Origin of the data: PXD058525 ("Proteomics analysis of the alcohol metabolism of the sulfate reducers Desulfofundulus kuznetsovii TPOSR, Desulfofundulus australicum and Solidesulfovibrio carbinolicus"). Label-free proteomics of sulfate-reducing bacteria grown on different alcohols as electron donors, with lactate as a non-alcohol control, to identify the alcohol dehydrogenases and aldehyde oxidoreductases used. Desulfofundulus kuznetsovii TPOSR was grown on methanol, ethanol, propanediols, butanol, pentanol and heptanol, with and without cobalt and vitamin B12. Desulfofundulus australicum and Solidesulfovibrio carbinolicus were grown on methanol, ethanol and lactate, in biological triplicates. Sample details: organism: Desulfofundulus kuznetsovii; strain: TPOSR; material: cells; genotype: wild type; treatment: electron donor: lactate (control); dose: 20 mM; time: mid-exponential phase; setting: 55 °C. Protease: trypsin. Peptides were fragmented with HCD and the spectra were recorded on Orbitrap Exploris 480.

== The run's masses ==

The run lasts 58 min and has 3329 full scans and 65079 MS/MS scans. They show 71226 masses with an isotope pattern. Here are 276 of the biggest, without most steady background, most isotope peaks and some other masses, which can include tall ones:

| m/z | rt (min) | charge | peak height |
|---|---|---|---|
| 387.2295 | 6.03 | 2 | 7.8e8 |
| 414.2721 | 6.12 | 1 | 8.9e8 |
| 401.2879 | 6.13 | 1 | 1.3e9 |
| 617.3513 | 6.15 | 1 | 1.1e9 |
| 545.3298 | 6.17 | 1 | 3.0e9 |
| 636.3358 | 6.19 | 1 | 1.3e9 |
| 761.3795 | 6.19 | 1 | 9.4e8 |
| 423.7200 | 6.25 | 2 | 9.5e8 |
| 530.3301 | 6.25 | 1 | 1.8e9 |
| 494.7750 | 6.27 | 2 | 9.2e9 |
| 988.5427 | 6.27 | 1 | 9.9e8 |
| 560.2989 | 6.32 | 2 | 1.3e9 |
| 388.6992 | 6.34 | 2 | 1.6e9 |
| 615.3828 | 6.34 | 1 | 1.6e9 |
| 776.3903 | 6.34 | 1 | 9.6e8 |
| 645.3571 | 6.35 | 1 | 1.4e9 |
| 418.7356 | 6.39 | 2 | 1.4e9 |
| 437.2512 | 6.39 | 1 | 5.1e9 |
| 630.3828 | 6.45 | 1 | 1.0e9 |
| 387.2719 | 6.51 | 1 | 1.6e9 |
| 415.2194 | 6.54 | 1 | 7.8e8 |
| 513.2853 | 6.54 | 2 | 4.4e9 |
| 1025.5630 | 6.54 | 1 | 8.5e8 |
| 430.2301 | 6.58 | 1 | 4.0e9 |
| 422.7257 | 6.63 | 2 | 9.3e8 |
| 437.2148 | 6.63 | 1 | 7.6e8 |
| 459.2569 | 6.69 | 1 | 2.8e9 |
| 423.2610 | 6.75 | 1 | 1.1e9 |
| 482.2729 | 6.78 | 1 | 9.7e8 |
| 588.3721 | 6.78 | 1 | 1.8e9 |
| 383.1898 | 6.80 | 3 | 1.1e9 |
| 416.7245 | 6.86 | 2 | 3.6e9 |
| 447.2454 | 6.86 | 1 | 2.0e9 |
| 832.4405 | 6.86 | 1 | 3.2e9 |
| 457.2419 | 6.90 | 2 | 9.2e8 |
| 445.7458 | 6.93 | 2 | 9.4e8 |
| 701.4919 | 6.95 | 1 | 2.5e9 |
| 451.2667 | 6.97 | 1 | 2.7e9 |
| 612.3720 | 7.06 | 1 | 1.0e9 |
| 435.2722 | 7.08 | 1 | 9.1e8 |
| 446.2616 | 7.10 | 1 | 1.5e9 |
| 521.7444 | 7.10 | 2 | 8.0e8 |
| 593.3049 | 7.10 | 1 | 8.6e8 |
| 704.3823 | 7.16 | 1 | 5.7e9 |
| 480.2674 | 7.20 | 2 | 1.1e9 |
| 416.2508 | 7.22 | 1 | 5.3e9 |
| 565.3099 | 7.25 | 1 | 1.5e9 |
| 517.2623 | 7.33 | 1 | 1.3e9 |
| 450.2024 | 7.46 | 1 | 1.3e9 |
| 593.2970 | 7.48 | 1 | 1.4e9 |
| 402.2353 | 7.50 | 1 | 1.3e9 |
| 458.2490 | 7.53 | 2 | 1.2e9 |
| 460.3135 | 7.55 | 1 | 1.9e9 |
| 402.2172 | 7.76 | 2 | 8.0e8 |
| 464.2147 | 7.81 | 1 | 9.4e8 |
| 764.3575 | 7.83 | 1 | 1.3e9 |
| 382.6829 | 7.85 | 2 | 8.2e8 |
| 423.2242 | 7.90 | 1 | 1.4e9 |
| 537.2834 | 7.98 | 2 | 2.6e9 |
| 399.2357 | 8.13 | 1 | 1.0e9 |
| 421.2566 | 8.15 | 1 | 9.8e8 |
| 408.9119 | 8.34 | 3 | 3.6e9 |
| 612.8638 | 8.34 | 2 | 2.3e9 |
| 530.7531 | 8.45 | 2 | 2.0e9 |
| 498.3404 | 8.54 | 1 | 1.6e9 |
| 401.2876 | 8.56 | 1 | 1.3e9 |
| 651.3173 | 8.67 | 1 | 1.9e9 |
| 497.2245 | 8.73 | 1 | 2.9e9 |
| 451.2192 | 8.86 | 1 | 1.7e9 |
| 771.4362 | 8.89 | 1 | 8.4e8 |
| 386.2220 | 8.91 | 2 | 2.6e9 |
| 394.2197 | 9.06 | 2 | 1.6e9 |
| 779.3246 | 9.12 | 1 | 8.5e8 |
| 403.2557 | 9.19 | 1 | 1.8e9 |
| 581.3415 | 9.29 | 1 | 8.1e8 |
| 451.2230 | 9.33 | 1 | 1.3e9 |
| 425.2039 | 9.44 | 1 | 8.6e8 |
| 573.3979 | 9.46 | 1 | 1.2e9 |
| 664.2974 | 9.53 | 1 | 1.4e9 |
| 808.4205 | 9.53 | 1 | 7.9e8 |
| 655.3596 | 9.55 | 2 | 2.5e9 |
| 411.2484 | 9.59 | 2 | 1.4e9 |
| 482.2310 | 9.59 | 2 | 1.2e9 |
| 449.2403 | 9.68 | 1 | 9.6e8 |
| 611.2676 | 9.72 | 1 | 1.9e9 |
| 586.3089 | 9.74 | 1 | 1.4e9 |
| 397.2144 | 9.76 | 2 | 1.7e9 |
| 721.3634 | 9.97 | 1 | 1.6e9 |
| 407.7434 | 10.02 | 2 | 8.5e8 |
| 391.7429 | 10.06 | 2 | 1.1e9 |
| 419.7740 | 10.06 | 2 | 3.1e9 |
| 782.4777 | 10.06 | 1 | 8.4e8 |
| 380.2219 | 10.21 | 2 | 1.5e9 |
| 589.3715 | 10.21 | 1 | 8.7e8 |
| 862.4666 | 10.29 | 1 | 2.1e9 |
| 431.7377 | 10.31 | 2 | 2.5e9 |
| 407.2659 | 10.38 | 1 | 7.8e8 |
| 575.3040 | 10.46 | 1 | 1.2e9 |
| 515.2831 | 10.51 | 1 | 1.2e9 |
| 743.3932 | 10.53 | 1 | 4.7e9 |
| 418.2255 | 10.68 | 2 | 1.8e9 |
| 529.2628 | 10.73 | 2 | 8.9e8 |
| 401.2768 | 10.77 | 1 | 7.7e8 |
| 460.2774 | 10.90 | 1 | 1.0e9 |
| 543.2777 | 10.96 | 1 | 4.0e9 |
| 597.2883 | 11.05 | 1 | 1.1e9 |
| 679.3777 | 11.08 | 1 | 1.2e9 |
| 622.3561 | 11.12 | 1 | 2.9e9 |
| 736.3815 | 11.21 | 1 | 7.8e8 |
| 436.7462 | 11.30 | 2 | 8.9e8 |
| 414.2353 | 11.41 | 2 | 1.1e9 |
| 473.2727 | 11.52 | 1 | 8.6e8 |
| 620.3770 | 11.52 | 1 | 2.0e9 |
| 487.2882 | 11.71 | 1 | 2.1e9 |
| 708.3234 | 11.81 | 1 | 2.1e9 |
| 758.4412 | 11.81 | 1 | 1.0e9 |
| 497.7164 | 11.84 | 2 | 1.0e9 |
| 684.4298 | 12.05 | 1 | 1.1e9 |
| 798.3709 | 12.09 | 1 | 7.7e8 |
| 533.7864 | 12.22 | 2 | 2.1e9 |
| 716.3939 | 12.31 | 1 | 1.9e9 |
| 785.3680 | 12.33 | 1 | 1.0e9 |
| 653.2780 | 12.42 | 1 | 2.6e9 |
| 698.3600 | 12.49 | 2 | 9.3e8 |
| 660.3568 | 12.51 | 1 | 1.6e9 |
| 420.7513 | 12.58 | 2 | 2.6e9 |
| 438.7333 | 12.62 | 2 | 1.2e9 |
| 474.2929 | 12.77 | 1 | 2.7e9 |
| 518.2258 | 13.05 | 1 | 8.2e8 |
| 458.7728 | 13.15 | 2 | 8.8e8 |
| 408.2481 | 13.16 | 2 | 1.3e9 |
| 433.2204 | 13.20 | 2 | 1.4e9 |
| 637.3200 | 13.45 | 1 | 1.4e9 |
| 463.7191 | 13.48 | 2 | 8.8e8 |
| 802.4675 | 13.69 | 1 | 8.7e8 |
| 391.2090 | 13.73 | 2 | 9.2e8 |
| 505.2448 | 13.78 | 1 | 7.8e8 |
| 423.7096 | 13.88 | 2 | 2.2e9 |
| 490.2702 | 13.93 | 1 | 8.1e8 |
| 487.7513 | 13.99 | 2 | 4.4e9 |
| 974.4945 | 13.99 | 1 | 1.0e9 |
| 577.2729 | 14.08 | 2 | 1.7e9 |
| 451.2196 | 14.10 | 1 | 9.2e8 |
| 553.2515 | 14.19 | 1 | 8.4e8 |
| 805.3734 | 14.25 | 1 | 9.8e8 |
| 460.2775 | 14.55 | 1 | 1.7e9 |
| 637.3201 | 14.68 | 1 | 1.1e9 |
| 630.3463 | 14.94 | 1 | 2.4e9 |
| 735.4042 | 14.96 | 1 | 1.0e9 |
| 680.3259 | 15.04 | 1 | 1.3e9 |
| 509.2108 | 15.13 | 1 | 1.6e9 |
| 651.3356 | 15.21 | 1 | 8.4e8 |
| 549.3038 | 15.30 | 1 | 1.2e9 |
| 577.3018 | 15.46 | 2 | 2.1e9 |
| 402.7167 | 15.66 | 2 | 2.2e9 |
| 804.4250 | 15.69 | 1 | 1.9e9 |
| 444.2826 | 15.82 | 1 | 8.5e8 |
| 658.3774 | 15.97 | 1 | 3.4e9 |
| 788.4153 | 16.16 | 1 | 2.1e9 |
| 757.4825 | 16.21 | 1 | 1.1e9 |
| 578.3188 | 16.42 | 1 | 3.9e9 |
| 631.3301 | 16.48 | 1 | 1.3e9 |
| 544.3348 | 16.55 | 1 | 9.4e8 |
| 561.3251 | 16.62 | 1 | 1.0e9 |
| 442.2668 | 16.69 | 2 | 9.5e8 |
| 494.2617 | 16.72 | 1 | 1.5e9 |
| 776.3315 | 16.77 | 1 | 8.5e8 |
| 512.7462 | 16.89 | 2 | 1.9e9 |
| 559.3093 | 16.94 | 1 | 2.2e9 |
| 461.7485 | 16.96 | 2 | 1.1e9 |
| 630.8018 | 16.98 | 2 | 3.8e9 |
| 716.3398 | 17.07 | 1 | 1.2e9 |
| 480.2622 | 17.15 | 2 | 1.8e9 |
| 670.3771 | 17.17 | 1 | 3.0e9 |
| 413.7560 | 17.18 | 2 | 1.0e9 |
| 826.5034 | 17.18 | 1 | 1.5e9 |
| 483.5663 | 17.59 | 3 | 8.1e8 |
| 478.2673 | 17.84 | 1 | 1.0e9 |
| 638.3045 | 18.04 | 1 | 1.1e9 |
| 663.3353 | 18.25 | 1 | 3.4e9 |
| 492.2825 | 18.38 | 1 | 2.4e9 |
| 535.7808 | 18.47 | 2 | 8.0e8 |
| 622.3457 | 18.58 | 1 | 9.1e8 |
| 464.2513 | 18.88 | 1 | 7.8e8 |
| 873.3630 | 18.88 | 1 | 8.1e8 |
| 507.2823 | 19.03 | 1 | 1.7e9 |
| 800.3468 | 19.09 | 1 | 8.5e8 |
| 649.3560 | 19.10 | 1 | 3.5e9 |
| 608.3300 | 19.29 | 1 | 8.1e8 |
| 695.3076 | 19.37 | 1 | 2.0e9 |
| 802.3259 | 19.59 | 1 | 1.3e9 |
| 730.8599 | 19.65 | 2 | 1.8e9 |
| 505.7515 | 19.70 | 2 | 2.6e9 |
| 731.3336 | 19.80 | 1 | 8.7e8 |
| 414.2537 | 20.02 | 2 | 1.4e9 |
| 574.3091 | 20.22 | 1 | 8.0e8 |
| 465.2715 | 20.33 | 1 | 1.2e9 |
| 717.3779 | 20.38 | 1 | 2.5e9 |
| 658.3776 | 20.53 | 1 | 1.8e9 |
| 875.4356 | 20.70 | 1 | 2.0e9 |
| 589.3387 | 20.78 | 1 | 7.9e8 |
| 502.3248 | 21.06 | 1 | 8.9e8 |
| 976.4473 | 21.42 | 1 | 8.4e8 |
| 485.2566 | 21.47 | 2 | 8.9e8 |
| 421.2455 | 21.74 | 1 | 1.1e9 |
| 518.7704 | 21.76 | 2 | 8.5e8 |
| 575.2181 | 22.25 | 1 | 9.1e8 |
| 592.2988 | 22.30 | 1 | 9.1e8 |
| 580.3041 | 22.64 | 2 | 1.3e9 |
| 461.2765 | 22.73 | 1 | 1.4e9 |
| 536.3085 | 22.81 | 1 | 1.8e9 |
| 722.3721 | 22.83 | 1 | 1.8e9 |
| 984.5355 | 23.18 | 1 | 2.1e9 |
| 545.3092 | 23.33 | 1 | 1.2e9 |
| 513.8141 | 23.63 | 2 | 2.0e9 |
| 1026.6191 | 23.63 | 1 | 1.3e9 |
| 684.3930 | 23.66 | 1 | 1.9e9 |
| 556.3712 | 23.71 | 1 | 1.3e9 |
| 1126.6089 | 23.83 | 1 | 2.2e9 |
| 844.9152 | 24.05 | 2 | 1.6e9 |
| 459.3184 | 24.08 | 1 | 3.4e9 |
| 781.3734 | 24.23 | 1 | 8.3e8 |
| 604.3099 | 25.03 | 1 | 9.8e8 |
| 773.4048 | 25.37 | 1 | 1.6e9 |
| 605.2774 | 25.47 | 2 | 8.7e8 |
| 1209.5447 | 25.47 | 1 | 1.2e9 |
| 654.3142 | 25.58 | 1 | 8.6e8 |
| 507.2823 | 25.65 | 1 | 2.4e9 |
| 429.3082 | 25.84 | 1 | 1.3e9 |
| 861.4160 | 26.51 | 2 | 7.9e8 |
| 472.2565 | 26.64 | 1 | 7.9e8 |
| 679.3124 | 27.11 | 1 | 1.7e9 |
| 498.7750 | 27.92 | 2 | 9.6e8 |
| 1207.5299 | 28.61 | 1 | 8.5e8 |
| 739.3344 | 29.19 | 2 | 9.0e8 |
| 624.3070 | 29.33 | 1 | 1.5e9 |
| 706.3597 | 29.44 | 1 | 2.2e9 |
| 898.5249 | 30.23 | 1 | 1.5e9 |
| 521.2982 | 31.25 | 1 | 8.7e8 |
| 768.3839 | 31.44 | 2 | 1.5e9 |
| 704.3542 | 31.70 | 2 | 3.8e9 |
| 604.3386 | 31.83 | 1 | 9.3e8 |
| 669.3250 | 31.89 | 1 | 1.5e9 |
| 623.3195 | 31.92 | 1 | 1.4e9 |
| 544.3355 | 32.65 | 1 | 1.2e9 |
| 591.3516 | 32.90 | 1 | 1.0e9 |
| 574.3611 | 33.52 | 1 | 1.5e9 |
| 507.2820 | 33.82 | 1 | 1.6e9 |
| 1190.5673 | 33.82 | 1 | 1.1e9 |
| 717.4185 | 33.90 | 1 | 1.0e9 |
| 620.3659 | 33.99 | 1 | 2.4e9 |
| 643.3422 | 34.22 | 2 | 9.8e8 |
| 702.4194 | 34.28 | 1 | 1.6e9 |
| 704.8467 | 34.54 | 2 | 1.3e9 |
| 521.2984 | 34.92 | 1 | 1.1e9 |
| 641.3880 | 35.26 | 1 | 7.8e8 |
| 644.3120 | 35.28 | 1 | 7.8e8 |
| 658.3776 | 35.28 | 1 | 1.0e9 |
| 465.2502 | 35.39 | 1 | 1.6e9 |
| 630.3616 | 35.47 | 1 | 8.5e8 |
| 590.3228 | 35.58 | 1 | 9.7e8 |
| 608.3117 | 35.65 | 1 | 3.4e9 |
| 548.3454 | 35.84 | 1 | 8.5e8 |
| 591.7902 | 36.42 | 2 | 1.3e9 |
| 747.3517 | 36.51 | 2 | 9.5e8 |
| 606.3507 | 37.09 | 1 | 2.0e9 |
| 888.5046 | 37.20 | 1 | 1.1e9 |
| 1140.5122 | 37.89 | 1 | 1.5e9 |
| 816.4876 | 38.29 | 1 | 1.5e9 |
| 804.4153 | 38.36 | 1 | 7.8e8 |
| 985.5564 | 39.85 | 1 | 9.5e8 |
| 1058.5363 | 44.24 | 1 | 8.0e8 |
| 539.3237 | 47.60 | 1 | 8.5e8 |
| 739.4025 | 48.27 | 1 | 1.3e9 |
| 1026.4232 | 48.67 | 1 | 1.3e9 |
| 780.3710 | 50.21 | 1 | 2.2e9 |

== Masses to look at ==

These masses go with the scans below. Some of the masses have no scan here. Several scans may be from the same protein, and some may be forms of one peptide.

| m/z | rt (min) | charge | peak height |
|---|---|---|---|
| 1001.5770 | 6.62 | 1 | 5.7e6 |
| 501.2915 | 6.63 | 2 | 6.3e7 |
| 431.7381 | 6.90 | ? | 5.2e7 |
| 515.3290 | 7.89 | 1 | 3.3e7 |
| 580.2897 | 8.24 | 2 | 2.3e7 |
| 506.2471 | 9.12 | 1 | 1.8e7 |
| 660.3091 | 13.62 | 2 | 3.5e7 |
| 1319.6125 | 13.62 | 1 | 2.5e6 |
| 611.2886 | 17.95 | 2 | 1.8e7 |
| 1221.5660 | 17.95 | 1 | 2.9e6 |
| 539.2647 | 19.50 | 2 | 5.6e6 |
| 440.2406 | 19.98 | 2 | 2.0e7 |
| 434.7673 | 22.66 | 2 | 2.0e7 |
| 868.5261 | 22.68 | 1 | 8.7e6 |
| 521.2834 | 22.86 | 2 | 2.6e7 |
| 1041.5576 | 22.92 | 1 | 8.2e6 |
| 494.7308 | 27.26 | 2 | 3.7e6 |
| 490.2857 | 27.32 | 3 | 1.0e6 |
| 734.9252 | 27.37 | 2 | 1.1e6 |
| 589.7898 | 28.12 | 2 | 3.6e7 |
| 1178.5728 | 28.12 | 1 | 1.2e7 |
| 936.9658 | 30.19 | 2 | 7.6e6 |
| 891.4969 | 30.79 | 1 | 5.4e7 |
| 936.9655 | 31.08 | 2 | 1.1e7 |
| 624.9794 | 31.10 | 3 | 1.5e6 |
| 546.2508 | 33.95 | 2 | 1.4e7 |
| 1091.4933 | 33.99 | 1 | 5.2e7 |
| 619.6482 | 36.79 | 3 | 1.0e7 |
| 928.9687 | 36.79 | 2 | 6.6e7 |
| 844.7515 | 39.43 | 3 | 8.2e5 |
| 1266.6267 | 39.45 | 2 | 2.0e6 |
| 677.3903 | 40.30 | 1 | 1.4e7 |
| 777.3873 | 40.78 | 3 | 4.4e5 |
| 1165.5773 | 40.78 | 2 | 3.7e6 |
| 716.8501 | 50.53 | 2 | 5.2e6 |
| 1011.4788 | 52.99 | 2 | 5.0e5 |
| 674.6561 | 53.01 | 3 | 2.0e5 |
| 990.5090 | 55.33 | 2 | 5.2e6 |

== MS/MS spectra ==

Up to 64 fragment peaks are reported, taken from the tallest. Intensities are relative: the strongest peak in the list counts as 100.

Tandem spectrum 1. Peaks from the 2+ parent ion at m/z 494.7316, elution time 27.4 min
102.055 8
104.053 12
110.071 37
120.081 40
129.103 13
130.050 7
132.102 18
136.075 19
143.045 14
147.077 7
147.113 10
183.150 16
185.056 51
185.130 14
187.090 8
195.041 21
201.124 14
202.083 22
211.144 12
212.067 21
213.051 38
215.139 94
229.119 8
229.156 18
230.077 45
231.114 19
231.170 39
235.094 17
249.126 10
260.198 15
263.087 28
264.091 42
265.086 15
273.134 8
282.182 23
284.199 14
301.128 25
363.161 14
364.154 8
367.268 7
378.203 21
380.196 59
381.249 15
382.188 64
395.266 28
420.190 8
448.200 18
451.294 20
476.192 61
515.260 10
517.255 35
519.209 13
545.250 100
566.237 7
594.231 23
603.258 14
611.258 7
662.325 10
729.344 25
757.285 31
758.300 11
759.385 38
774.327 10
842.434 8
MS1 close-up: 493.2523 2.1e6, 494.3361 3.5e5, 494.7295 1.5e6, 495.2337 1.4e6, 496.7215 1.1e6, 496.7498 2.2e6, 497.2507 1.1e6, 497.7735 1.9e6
Proposed sequence: DNPFHYPV - near certain, 99%
Peaks accounted for: 110.071 imm H, 120.081 imm F, 136.075 imm Y, 202.083 a2, 212.067 b2-H2O, 213.051 b2-NH3, 215.139 y2, 230.077 b2, 378.203 y3, 380.196 y6^2+, 382.188 int. PFH, 448.200 int. FHY, 515.260 y4, 545.250 int. PFHY, 594.231 b5-NH3, 611.258 b5, 662.325 y5, 757.285 b6-NH3, 759.385 y6, 774.327 b6

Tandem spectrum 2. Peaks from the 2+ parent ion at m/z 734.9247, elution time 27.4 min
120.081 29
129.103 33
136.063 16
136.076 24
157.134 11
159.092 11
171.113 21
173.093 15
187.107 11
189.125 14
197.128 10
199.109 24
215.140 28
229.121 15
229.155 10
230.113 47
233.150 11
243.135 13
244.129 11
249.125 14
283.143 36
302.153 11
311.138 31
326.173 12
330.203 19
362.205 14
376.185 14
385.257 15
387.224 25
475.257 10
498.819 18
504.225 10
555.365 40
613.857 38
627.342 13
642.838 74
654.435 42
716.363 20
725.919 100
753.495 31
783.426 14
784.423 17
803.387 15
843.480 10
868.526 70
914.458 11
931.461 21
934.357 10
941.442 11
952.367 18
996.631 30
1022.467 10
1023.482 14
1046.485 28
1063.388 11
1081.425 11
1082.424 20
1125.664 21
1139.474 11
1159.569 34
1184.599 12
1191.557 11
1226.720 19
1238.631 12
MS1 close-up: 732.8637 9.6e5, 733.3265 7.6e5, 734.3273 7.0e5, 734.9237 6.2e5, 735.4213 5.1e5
Proposed sequence: ELTEKDVVGILPR - near certain, 99%
Peaks accounted for: 215.140 a2, 243.135 b2, 326.173 b3-H2O, 385.257 y3, 498.819 y9^2+, 555.365 y5, 613.857 y11^2+, 654.435 y6, 725.919 p-H2O^2+, 753.495 y7, 868.526 y8, 996.631 y9, 1125.664 y10, 1226.720 y11

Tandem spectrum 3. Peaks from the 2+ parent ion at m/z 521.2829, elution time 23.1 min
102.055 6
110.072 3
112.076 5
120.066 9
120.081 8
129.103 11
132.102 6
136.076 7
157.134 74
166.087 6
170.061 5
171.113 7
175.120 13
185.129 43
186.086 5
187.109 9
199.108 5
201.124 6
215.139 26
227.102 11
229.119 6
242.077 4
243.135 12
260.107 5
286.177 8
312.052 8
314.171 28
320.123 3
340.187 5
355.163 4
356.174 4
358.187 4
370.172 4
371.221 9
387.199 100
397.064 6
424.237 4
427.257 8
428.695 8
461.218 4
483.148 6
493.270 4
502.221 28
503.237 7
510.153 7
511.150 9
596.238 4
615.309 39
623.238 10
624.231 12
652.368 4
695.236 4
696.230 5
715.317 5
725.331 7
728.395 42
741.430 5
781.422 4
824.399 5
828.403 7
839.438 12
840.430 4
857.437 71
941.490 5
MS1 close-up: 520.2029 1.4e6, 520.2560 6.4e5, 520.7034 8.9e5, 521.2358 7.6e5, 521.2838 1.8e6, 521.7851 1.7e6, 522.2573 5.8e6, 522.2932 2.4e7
Proposed sequence: AIELLDPDR - very likely, 95%
Peaks accounted for: 102.055 imm E, 157.134 a2, 175.120 y1, 185.129 b2, 201.124 int. LD-CO, 215.139 int. IE-CO, 229.119 int. LD, 243.135 int. IE, 286.177 a3, 314.171 b3, 370.172 y3-NH3, 387.199 y3, 427.257 b4, 502.221 y4, 615.309 y5, 728.395 y6, 857.437 y7

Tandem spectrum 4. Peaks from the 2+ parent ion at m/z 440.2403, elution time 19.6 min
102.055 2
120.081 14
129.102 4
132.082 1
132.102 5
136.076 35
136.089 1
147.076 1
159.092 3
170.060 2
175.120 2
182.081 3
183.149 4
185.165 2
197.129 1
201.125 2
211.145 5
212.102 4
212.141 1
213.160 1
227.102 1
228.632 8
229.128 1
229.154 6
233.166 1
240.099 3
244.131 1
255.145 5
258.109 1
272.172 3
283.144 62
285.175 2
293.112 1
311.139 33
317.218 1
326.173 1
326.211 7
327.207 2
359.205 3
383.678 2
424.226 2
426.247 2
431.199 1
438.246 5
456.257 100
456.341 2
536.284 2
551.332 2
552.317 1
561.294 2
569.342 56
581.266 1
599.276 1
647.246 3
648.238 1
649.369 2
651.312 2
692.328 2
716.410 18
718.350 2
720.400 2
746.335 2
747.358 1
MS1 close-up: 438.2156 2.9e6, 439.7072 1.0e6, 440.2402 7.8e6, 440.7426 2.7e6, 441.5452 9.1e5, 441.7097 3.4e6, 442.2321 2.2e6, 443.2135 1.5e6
Proposed sequence: YFLPSPR - very likely, 95%
Peaks accounted for: 120.081 imm F, 136.076 imm Y, 175.120 y1, 183.149 int. LP-CO, 211.145 int. LP, 228.632 y4^2+, 255.145 y2-NH3, 272.172 y2, 283.144 a2, 285.175 y5^2+, 311.139 b2, 359.205 y3, 424.226 b3, 438.246 y4-H2O, 456.257 y4, 551.332 y5-H2O, 552.317 y5-NH3, 569.342 y5, 716.410 y6

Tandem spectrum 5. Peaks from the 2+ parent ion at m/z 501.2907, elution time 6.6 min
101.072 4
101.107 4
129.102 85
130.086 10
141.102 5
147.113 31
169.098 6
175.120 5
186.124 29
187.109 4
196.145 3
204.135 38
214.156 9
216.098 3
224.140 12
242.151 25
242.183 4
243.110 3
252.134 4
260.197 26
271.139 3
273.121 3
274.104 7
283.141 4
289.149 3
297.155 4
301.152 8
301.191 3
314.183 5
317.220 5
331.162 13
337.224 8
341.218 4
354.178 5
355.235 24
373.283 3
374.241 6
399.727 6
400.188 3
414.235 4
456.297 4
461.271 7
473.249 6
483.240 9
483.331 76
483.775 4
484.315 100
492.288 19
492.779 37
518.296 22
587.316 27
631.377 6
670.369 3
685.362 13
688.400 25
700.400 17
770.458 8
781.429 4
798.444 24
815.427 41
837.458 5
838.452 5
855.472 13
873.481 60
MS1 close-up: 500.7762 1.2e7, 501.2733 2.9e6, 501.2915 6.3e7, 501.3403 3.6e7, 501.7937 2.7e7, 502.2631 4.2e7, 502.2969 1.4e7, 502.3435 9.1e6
Proposed sequence: KGQGIGSGLGK - near certain, 99%
Peaks accounted for: 101.072 imm Q, 101.107 a1, 129.102 y1-H2O, 130.086 y1-NH3, 147.113 y1, 169.098 b2-NH3, 186.124 b2, 187.109 y2-NH3, 204.135 y2, 243.110 int. GQG, 297.155 b3-NH3, 314.183 b3, 317.220 y3, 354.178 b4-NH3, 374.241 y4, 399.727 b9^2+, 461.271 y5, 492.288 p-H2O^2+, 492.779 p-NH3^2+, 518.296 y6, 631.377 y7, 685.362 b8, 688.400 y8, 770.458 a9, 781.429 b9-NH3, 798.444 b9, 837.458 b10-H2O, 838.452 b10-NH3, 855.472 b10, 873.481 y10

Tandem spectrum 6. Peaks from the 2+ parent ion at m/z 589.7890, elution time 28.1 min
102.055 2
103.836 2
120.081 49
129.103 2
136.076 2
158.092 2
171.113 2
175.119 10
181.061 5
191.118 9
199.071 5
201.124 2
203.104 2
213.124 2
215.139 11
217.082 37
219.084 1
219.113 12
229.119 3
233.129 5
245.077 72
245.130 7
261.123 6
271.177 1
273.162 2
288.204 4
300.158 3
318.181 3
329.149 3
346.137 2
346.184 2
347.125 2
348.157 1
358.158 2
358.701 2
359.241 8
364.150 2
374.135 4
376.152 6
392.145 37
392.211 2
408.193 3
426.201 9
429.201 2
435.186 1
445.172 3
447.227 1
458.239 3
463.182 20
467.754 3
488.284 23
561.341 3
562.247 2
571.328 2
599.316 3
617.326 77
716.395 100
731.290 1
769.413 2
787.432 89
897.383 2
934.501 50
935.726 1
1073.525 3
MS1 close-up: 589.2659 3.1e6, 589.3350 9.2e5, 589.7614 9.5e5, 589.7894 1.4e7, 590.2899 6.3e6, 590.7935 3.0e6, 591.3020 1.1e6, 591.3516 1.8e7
Proposed sequence: DEFAVEEALR - near certain, 99%
Peaks accounted for: 102.055 imm E, 120.081 imm F, 158.092 y1-NH3, 171.113 int. AV, 175.119 y1, 191.118 int. FA-CO, 201.124 int. VE-CO, 217.082 a2, 219.113 int. FA, 229.119 int. VE, 245.077 b2, 271.177 y2-NH3, 288.204 y2, 300.158 y5-H2O^2+, 318.181 int. FAV, 348.157 int. EFA, 358.701 y6^2+, 359.241 y3, 364.150 a3, 374.135 b3-H2O, 392.145 b3, 429.201 int. AVEE, 435.186 a4, 445.172 b4-H2O, 447.227 int. EFAV, 463.182 b4, 467.754 y8^2+, 488.284 y4, 562.247 b5, 599.316 y5-H2O, 617.326 y5, 716.395 y6, 769.413 y7-H2O, 787.432 y7, 934.501 y8

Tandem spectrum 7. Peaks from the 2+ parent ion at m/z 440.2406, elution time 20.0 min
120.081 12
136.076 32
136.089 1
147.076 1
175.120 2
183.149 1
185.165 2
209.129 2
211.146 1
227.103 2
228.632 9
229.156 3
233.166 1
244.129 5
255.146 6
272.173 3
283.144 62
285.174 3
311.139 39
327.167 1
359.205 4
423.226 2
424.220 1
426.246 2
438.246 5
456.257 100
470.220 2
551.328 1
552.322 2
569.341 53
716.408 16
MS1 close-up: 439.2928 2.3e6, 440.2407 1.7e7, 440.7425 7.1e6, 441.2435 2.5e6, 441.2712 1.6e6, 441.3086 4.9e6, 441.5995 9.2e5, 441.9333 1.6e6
Same precursor as scan 4 and at about the same time. Recurring here: scan 4's y1, y2, y3, y4, y4^2+, y5, y5^2+ and y6.
Proposed sequence: YFLPSPR - near certain, 98%
Peaks accounted for: 120.081 imm F, 136.076 imm Y, 175.120 y1, 183.149 int. LP-CO, 211.146 int. LP, 228.632 y4^2+, 255.146 y2-NH3, 272.173 y2, 283.144 a2, 285.174 y5^2+, 311.139 b2, 359.205 y3, 424.220 b3, 438.246 y4-H2O, 456.257 y4, 551.328 y5-H2O, 569.341 y5, 716.408 y6

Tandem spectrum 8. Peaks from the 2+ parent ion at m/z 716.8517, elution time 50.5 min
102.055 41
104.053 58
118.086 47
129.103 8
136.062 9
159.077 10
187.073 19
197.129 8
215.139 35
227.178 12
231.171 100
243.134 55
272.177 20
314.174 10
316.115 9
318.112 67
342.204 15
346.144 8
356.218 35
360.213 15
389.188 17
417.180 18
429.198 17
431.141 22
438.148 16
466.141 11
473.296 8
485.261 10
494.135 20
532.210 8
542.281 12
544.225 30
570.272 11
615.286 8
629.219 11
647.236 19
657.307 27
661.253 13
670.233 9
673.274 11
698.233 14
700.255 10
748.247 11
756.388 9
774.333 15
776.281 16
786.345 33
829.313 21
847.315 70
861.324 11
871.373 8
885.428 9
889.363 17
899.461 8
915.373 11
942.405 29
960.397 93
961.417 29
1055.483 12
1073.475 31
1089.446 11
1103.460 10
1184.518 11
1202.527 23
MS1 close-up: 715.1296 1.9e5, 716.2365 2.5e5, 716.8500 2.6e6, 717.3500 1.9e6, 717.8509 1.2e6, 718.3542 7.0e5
Proposed sequence: ADMVDDAELLELV - near certain, 99%
Peaks accounted for: 102.055 imm E, 104.053 imm M, 118.086 y1, 159.077 a2, 187.073 b2, 215.139 int. EL-CO, 227.178 int. LL, 231.171 y2, 243.134 int. EL, 314.174 int. AEL, 316.115 int. DAE, 318.112 b3, 342.204 y3-H2O, 346.144 int. DMV, 356.218 int. ELL, 360.213 y3, 389.188 a4, 417.180 b4, 429.198 int. DAEL, 431.141 int. DDAE, 473.296 y4, 485.261 int. ELLE, 532.210 b5, 629.219 b6-H2O, 647.236 b6, 700.255 b7-H2O, 847.315 b8, 960.397 b9, 1073.475 b10, 1184.518 b11-H2O, 1202.527 b11

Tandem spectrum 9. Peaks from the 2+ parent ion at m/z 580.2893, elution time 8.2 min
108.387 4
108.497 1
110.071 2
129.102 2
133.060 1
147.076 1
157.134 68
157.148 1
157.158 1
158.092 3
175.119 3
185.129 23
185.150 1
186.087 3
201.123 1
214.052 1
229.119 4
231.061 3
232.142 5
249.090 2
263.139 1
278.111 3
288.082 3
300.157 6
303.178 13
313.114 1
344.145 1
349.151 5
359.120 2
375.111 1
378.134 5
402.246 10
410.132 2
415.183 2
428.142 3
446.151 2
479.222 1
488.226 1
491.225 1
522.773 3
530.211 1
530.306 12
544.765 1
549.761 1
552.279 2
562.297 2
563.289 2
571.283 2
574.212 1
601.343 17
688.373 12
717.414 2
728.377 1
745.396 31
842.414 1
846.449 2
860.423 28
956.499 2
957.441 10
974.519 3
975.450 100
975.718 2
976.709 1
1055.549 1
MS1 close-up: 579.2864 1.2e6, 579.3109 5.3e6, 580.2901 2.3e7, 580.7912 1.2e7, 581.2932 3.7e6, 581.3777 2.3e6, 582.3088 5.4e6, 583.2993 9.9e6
Proposed sequence: AIDDGSAQVAGR - near certain, 99%
Peaks accounted for: 157.134 a2, 158.092 y1-NH3, 175.119 y1, 185.129 b2, 201.123 int. ID-CO, 229.119 int. ID, 231.061 int. DD, 232.142 y2, 288.082 int. DDG, 300.157 b3, 303.178 y3, 344.145 int. IDD, 402.246 y4, 415.183 b4, 479.222 y10-H2O^2+, 488.226 y10^2+, 530.306 y5, 544.765 y11^2+, 571.283 p-H2O^2+, 601.343 y6, 688.373 y7, 728.377 y8-NH3, 745.396 y8, 842.414 y9-H2O, 860.423 y9, 957.441 y10-H2O, 975.450 y10

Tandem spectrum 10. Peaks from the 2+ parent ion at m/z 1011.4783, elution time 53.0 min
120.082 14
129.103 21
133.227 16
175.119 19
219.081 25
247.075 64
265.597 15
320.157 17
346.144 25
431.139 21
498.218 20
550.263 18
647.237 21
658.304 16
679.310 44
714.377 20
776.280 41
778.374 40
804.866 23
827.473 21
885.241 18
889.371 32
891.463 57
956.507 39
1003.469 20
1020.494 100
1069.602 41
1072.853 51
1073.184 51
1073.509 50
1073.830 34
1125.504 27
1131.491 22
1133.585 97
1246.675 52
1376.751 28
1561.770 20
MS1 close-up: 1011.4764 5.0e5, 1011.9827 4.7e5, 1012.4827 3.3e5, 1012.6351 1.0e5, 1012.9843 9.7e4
Proposed sequence: DMVDDAELLELVEM(+15.99)EVR - near certain, 99%
Peaks accounted for: 175.119 y1, 219.081 a2, 247.075 b2, 346.144 b3, 431.139 int. DDAE, 550.263 y4, 647.237 b6, 679.310 y5, 714.377 y6-CH4SO, 776.280 b7, 778.374 y6, 889.371 b8, 891.463 y7, 956.507 y8-CH4SO, 1003.469 y8-NH3, 1020.494 y8, 1131.491 b10, 1133.585 y9, 1246.675 y10, 1561.770 y13

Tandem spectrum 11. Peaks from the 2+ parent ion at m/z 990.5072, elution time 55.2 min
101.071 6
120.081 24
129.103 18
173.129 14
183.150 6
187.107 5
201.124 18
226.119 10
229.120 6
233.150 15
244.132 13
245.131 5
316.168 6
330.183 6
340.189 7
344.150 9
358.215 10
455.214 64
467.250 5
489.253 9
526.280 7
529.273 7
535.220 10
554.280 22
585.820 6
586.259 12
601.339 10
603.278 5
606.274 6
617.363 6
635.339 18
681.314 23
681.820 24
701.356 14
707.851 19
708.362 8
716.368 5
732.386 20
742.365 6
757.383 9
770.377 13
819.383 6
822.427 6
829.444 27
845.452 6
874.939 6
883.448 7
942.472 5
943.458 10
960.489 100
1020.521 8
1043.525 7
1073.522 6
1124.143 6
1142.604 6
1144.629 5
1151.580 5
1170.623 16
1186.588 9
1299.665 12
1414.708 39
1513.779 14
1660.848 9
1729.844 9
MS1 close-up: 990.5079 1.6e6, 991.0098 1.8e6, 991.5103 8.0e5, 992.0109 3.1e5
Proposed sequence: DIDKPFLMPIEDVFSIT - near certain, 99%
Peaks accounted for: 120.081 imm F, 201.124 a2, 229.120 b2, 233.150 y2, 244.132 int. DK, 245.131 int. PF, 340.189 int. PIE, 344.150 b3, 358.215 int. PFL, 455.214 b4-NH3, 467.250 y4, 489.253 int. PFLM, 529.273 b9^2+, 554.280 int. PIEDV, 585.820 b10^2+, 701.356 int. PIEDVF, 707.851 b12^2+, 716.368 b6, 757.383 b13^2+, 829.444 b7, 942.472 b8-H2O, 943.458 b8-NH3, 960.489 b8, 1020.521 y9, 1151.580 y10, 1170.623 b10, 1299.665 b11, 1414.708 b12, 1513.779 b13, 1660.848 b14, 1729.844 b15-H2O

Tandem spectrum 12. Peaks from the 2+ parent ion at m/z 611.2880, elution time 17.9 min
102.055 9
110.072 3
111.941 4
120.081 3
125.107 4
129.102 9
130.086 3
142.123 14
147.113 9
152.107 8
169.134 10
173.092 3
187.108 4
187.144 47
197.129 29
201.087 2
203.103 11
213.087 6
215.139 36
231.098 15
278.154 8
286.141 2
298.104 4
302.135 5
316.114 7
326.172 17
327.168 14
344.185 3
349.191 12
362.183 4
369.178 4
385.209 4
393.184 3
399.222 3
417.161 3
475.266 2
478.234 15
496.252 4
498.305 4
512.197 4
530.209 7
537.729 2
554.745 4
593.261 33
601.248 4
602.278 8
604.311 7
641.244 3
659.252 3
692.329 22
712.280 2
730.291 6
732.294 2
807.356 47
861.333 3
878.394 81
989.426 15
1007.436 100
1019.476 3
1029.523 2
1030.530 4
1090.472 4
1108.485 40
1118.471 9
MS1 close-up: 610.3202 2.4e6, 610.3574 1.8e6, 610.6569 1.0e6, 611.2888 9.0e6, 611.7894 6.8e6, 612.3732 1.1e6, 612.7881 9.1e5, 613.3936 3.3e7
Proposed sequence: LTEADVDEAMK - near certain, 99%
Peaks accounted for: 102.055 imm E, 129.102 y1-H2O, 130.086 y1-NH3, 147.113 y1, 173.092 int. EA-CO, 187.144 a2, 197.129 b2-H2O, 201.087 int. EA, 203.103 int. TE-CO, 213.087 int. TE-H2O, 215.139 b2, 231.098 int. TE, 278.154 y2, 286.141 int. ADV, 298.104 int. EAD-H2O, 302.135 int. TEA, 316.114 int. EAD, 326.172 b3-H2O, 344.185 b3, 349.191 y3, 417.161 int. TEAD, 478.234 y4, 554.745 y10^2+, 593.261 y5, 602.278 p-H2O^2+, 692.329 y6, 807.356 y7, 878.394 y8, 989.426 y9-H2O, 1007.436 y9, 1090.472 y10-H2O, 1108.485 y10

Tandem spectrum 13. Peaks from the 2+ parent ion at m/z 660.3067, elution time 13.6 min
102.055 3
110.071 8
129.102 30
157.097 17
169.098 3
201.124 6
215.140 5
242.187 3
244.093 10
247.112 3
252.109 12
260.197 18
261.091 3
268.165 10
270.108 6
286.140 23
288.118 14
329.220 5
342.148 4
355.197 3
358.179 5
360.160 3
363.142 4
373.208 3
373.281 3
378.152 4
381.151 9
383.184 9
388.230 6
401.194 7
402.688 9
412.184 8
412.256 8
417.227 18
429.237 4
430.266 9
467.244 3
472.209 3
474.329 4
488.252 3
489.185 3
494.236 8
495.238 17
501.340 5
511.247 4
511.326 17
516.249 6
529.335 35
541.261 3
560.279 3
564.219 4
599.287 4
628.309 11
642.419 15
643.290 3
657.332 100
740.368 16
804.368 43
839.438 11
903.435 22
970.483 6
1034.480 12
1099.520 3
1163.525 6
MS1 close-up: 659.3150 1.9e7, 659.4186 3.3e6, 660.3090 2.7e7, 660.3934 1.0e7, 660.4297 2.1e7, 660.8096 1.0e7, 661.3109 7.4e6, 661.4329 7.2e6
Proposed sequence: GVEMVM(+15.99)PGDNVR - near certain, 99%
Peaks accounted for: 102.055 imm E, 129.102 a2, 157.097 b2, 247.112 int. VM(+15.99), 261.091 int. EM, 270.108 int. PGD, 286.140 b3, 342.148 int. VEM-H2O, 360.160 int. VEM, 378.152 int. MVM(+15.99), 388.230 y3, 402.688 y7^2+, 488.252 a5, 516.249 b5, 560.279 y5, 599.287 b6-CH4SO, 628.309 p-CH4SO^2+, 657.332 y6, 740.368 y7-CH4SO, 804.368 y7, 839.438 y8-CH4SO, 903.435 y8, 970.483 y9-CH4SO, 1034.480 y9, 1099.520 y10-CH4SO, 1163.525 y10

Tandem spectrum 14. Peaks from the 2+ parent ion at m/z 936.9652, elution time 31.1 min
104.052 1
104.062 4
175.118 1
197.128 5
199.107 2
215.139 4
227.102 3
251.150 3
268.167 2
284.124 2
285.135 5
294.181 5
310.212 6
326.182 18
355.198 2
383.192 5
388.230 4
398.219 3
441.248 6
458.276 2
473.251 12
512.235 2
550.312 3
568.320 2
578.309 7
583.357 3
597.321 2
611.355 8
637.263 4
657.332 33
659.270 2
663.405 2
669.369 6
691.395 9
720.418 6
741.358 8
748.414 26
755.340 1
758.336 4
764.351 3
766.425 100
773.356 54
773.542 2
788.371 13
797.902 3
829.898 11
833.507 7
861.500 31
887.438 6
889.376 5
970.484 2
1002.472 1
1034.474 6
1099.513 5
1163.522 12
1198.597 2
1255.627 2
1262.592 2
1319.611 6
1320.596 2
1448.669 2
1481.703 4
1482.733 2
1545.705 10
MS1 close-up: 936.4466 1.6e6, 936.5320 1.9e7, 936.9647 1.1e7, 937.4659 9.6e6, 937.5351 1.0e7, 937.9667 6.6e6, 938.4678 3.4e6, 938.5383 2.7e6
Against scan 13, this peptide measures about 553.32 Da heavier. The peaks in common include that scan's y3, y6, y9 and y10.
Proposed sequence: ITLPEGVEM(+15.99)VMPGDNVR - near certain, 99%
Peaks accounted for: 104.052 imm M, 175.118 y1, 197.128 b2-H2O, 215.139 b2, 284.124 int. PEG, 310.212 b3-H2O, 383.192 int. PEGV, 388.230 y3, 512.235 int. PEGVE, 657.332 y6, 659.270 int. PEGVEM(+15.99), 741.358 y14-CH4SO^2+, 764.351 y14-H2O^2+, 773.356 y14^2+, 788.371 y7, 797.902 y15-CH4SO^2+, 829.898 y15^2+, 887.438 y8, 970.484 y9-CH4SO, 1034.474 y9, 1099.513 y10-CH4SO, 1163.522 y10, 1198.597 b11-H2O, 1262.592 y11, 1319.611 y12, 1481.703 y14-CH4SO, 1545.705 y14

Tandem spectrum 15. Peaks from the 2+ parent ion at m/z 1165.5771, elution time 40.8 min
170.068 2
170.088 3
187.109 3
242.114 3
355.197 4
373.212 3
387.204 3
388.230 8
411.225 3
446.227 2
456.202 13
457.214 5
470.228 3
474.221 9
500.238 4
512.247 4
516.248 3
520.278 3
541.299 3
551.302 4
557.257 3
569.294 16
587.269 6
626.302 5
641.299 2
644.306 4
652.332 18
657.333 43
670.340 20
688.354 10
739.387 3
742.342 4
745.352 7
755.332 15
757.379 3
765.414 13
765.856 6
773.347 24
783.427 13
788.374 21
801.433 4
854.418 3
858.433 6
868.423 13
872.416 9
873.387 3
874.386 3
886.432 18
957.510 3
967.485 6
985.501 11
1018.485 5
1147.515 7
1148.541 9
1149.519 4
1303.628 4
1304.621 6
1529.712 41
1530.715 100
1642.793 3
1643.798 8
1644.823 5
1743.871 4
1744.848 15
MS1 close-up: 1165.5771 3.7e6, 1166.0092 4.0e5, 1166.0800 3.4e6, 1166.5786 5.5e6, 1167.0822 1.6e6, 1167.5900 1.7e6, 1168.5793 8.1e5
Against scan 14, the neutral mass is about 457.22 Da heavier. Shared peaks include that scan's y3, y6 and y7.
Proposed sequence: DVTGTITLPEGVEMVMPGDNVR - very likely, 90%
Peaks accounted for: 187.109 a2, 388.230 y3, 446.227 a5, 474.221 b5, 569.294 b6-H2O, 657.333 y6, 670.340 b7-H2O, 688.354 b7, 783.427 b8-H2O, 788.374 y7, 801.433 b8, 872.416 y16^2+, 1018.485 y9, 1147.515 y10, 1303.628 y12, 1529.712 y14, 1642.793 y15

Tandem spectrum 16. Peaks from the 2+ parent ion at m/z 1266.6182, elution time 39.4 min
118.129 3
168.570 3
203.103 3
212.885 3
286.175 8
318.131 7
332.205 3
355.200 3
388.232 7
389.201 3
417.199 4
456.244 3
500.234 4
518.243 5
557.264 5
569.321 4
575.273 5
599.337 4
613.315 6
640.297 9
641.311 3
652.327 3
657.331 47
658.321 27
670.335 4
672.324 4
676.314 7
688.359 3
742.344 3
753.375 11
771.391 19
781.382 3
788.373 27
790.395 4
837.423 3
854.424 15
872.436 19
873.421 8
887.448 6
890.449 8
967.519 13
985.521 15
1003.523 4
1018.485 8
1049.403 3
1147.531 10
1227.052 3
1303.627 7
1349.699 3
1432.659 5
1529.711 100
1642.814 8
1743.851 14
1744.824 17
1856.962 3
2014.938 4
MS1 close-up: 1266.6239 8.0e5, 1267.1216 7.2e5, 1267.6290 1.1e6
Relative to scan 15, this peptide measures about 202.08 Da heavier. Recurring here: scan 15's y6, y7, y9, y10, y12, y14, y15 and y16^2+. Moved by the same mass: scan 15's b5 to 676.314 (b7 here), b7 to 890.449 (b9 here), b8 to 1003.523 (b10 here).
Proposed sequence: TTDVTGTITLPEGVEMVMPGDNVR - near certain, 99%
Peaks accounted for: 203.103 b2, 318.131 b3, 388.232 y3, 417.199 b4, 500.234 b5-H2O, 518.243 b5, 557.264 b6-H2O, 575.273 b6, 640.297 y6-NH3, 657.331 y6, 676.314 b7, 771.391 b8-H2O, 788.373 y7, 872.436 y16^2+, 887.448 y8, 890.449 b9, 985.521 b10-H2O, 1003.523 b10, 1018.485 y9, 1147.531 y10, 1303.627 y12, 1432.659 y13, 1529.711 y14, 1642.814 y15, 1743.851 y16

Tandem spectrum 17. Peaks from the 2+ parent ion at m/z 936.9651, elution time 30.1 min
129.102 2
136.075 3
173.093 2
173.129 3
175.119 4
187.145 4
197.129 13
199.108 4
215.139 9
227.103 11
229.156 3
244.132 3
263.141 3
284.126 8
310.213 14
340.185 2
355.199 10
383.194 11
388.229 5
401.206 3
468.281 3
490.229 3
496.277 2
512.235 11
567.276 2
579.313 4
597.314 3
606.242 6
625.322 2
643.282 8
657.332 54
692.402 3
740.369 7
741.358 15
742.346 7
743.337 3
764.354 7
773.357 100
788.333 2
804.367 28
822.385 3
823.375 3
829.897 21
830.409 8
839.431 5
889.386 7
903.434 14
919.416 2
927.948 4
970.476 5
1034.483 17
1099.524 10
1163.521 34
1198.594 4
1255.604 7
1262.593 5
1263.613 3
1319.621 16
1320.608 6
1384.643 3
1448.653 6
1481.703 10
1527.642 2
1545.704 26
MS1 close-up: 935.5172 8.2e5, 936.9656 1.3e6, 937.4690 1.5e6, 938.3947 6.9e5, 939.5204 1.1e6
Same precursor as scan 14. A modification may sit on another residue here, which would move the fragments between the two sites. Shared peaks include that scan's y6, y9, y10, y11, y12, y14, y14^2+ and y15^2+.
Proposed sequence: ITLPEGVEMVM(+15.99)PGDNVR - near certain, 99%
Peaks accounted for: 175.119 y1, 187.145 a2, 197.129 b2-H2O, 199.108 int. PE-CO, 215.139 b2, 227.103 int. PE, 284.126 int. PEG, 310.213 b3-H2O, 340.185 int. LPE, 383.194 int. PEGV, 388.229 y3, 512.235 int. PEGVE, 657.332 y6, 692.402 b7-H2O, 740.369 y7-CH4SO, 741.358 y14-CH4SO^2+, 764.354 y14-H2O^2+, 773.357 y14^2+, 804.367 y7, 829.897 y15^2+, 903.434 y8, 970.476 y9-CH4SO, 1034.483 y9, 1099.524 y10-CH4SO, 1163.521 y10, 1198.594 b11-H2O, 1255.604 y12-CH4SO, 1262.593 y11, 1319.621 y12, 1448.653 y13, 1481.703 y14-CH4SO, 1545.704 y14

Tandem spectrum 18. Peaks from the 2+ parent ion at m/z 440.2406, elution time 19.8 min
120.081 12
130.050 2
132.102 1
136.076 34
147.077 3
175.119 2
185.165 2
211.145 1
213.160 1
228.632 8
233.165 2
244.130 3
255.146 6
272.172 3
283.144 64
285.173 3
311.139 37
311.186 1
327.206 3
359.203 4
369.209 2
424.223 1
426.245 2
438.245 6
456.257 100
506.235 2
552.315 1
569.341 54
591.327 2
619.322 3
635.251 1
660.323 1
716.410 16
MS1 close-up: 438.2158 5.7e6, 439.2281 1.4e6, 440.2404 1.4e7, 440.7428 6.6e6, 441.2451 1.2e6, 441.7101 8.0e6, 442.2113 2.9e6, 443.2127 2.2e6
Same precursor as scan 7 and at about the same time. Recurring here: scan 7's y1, y2, y3, y4, y4^2+, y5, y5^2+ and y6.
Proposed sequence: YFLPSPR - very likely, 95%
Peaks accounted for: 120.081 imm F, 136.076 imm Y, 175.119 y1, 211.145 int. LP, 228.632 y4^2+, 255.146 y2-NH3, 272.172 y2, 283.144 a2, 285.173 y5^2+, 311.139 b2, 359.203 y3, 424.223 b3, 438.245 y4-H2O, 456.257 y4, 552.315 y5-NH3, 569.341 y5, 716.410 y6

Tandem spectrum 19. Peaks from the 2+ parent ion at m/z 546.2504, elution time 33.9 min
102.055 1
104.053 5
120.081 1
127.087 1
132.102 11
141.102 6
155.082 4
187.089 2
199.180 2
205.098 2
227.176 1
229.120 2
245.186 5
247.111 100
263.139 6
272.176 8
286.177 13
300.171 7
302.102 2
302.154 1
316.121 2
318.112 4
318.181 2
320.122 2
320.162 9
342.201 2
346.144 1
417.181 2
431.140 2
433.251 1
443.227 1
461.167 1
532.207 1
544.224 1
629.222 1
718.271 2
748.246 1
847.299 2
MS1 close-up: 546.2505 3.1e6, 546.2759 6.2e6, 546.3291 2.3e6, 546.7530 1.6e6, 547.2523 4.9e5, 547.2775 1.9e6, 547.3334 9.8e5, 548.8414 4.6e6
Relative to scan 8, this peptide measures about 341.20 Da lighter. Shared peaks include that scan's b3, b4 and b5.
Proposed sequence: ADMVDDAELL - very likely, 90%
Peaks accounted for: 102.055 imm E, 104.053 imm M, 132.102 y1, 227.176 y2-H2O, 245.186 y2, 318.112 b3, 417.181 b4, 532.207 b5, 629.222 b6-H2O, 718.271 b7

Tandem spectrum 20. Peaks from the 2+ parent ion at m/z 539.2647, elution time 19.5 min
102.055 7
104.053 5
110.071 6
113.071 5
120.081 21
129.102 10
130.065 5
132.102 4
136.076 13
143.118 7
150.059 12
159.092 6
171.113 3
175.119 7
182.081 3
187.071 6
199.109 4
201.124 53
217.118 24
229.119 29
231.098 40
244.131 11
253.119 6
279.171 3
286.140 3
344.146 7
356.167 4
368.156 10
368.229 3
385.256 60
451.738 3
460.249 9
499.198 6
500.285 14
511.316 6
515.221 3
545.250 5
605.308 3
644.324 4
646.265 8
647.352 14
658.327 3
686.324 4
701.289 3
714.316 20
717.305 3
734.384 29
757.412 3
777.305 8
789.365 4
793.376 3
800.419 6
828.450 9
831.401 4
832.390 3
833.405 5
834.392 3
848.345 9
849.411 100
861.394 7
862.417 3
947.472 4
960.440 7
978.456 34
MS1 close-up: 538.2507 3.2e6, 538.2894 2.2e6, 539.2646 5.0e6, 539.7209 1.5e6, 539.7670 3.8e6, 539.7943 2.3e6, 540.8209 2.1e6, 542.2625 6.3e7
Proposed sequence: VEDSFDPIR - near certain, 99%
Peaks accounted for: 102.055 imm E, 120.081 imm F, 175.119 y1, 201.124 a2, 229.119 b2, 344.146 b3, 368.229 y3-NH3, 385.256 y3, 500.285 y4, 647.352 y5, 734.384 y6, 831.401 y7-H2O, 832.390 y7-NH3, 849.411 y7, 960.440 y8-H2O, 978.456 y8

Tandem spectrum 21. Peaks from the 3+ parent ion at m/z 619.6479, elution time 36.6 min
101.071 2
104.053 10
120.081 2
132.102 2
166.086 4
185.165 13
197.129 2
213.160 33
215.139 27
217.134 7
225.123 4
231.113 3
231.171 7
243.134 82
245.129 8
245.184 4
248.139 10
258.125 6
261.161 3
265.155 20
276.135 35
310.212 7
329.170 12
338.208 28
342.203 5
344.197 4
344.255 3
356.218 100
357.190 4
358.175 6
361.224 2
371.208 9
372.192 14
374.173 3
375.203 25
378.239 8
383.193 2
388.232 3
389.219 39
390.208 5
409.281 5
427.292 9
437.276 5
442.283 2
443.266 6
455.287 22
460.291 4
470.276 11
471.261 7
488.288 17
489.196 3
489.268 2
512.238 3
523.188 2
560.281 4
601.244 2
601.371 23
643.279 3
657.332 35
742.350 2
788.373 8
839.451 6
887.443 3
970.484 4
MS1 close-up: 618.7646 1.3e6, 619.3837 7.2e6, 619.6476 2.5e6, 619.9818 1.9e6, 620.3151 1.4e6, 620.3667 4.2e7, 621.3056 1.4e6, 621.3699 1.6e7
Relative to scan 17, this peptide measures about 15.99 Da lighter. Recurring here: that scan's b2, y3 and y6. Moved by the same mass: that scan's y7 to 788.373, y8 to 887.443.
Proposed sequence: ITLPEGVEMVMPGDNVR - very likely, 90%
Peaks accounted for: 104.053 imm M, 197.129 b2-H2O, 215.139 b2, 310.212 b3-H2O, 329.170 y6^2+, 371.208 y3-NH3, 388.232 y3, 560.281 y5, 657.332 y6, 788.373 y7, 839.451 b8, 887.443 y8, 970.484 b9

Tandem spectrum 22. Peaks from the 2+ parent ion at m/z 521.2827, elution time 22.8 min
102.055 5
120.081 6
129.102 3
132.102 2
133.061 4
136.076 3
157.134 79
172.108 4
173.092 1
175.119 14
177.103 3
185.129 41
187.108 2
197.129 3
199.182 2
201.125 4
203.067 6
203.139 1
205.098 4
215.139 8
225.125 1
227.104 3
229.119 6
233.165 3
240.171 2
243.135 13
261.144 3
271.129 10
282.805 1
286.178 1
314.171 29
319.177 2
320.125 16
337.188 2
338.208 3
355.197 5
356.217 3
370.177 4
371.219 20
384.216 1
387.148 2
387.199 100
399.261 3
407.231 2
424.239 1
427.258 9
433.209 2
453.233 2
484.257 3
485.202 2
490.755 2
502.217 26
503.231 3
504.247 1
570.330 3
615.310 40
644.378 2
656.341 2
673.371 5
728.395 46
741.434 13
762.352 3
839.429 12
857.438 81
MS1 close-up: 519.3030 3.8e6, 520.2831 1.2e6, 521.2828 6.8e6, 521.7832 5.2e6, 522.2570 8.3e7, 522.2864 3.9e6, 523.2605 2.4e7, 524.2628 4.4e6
The same precursor as scan 3 and at about the same time. Recurring here: scan 3's b2, b3, b4, y1, y3, y5, y6 and y7.
Proposed sequence: AIELLDPDR - very likely, 90%
Peaks accounted for: 102.055 imm E, 157.134 a2, 175.119 y1, 185.129 b2, 201.125 int. LD-CO, 215.139 int. IE-CO, 225.125 int. IE-H2O, 229.119 int. LD, 243.135 int. IE, 286.178 a3, 314.171 b3, 338.208 int. IEL-H2O, 356.217 int. IEL, 387.199 y3, 399.261 a4, 427.258 b4, 485.202 y4-NH3, 615.310 y5, 728.395 y6, 839.429 y7-H2O, 857.438 y7

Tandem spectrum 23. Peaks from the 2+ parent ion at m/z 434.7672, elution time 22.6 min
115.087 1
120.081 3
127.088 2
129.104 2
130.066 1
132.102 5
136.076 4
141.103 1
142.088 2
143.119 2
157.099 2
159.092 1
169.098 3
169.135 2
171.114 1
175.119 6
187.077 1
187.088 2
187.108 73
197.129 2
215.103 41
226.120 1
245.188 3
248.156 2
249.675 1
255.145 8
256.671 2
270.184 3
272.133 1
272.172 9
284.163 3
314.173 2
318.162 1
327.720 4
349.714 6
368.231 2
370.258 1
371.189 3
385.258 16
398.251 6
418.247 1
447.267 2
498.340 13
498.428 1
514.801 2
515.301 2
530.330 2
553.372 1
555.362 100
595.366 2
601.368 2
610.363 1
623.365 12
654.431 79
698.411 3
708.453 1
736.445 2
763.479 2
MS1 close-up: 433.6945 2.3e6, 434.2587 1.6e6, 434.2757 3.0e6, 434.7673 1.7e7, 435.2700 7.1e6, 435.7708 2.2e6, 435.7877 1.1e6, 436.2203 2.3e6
Compared with scan 2, the neutral mass is about 600.32 Da lighter. Shared peaks include that scan's y3, y5 and y6.
Proposed sequence: DVVGILPR - very likely, 90%
Peaks accounted for: 129.104 int. VG-CO, 143.119 int. GI-CO, 157.099 int. VG, 171.114 int. GI, 175.119 y1, 187.108 a2, 215.103 b2, 249.675 y4^2+, 255.145 y2-NH3, 270.184 int. VGI, 272.172 y2, 314.173 b3, 327.720 y6^2+, 368.231 y3-NH3, 371.189 b4, 385.258 y3, 498.340 y4, 555.362 y5, 654.431 y6

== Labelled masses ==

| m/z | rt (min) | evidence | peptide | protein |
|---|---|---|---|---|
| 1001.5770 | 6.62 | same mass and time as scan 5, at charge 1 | KGQGIGSGLGK | rplO |
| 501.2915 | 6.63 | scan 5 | KGQGIGSGLGK | rplO |
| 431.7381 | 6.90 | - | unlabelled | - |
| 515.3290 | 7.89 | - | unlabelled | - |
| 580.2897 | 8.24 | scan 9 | AIDDGSAQVAGR | Electron transfer flavoprotein subunit beta (A0A1M4UXE2) |
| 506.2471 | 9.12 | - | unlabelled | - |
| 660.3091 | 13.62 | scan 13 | GVEMVM(+15.99)PGDNVR | tuf |
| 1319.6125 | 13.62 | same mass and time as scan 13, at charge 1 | GVEMVM(+15.99)PGDNVR | tuf |
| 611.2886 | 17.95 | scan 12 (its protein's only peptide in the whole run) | LTEADVDEAMK | ffh (rests on one peptide) |
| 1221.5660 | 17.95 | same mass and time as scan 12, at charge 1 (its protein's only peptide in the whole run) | LTEADVDEAMK | ffh (rests on one peptide) |
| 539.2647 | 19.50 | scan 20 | VEDSFDPIR | pfkA |
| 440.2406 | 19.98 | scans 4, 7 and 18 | YFLPSPR | Electron transfer flavoprotein subunit beta (A0A1M4UXE2) |
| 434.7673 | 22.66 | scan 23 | DVVGILPR | pfkA |
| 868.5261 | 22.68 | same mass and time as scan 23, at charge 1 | DVVGILPR | pfkA |
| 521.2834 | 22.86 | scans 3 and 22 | AIELLDPDR | Probable 6-oxopurine nucleoside phosphorylase (A0A1M6EJX7) |
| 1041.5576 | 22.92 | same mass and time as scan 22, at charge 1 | AIELLDPDR | Probable 6-oxopurine nucleoside phosphorylase (A0A1M6EJX7) |
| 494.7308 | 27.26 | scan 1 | DNPFHYPV | pfkA |
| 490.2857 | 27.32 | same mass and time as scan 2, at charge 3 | ELTEKDVVGILPR | pfkA |
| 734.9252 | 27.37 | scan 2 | ELTEKDVVGILPR | pfkA |
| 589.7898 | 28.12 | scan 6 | DEFAVEEALR | Electron transfer flavoprotein subunit beta (A0A1M4UXE2) |
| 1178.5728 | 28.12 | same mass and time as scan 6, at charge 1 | DEFAVEEALR | Electron transfer flavoprotein subunit beta (A0A1M4UXE2) |
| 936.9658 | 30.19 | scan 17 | ITLPEGVEMVM(+15.99)PGDNVR | tuf |
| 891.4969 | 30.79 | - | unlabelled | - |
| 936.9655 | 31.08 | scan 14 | ITLPEGVEM(+15.99)VMPGDNVR | tuf |
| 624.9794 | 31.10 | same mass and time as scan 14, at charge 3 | ITLPEGVEM(+15.99)VMPGDNVR | tuf |
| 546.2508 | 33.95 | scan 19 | ADMVDDAELL | tuf |
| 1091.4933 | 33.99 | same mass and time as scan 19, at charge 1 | ADMVDDAELL | tuf |
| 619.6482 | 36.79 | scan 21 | ITLPEGVEMVMPGDNVR | tuf |
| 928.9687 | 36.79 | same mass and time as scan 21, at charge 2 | ITLPEGVEMVMPGDNVR | tuf |
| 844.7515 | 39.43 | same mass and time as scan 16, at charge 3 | TTDVTGTITLPEGVEMVMPGDNVR | tuf |
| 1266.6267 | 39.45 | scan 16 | TTDVTGTITLPEGVEMVMPGDNVR | tuf |
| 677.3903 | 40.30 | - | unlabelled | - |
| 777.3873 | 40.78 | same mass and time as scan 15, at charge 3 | DVTGTITLPEGVEMVMPGDNVR | tuf |
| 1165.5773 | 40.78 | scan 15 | DVTGTITLPEGVEMVMPGDNVR | tuf |
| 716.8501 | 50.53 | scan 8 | ADMVDDAELLELV | tuf |
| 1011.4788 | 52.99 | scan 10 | DMVDDAELLELVEM(+15.99)EVR | tuf |
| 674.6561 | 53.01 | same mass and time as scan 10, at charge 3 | DMVDDAELLELVEM(+15.99)EVR | tuf |
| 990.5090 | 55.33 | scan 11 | DIDKPFLMPIEDVFSIT | tuf |

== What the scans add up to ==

- Scans 1, 2, 20 and 23: 4 peptides of ATP-dependent 6-phosphofructokinase (pfkA, A0A1M6DFJ2, Desulfofundulus thermosubterraneus). These scans cover residues 58-70, 81-88 and 255-263 of its 366 residues.
- Scans 4, 6, 7, 9 and 18: 3 peptides of Electron transfer flavoprotein subunit beta (SAMN02745218_00592, A0A1M4UXE2, Desulfofundulus australicus). These scans cover residues 38-47, 118-129 and 222-228 of its 256 residues.
- Scans 8, 10, 11, 13, 14, 15, 16, 17, 19 and 21: 8 peptides of Elongation factor Tu (tuf, A0A1M6M036, Desulfofundulus thermosubterraneus). These scans cover residues 138-155, 211-227 and 341-364 of its 400 residues.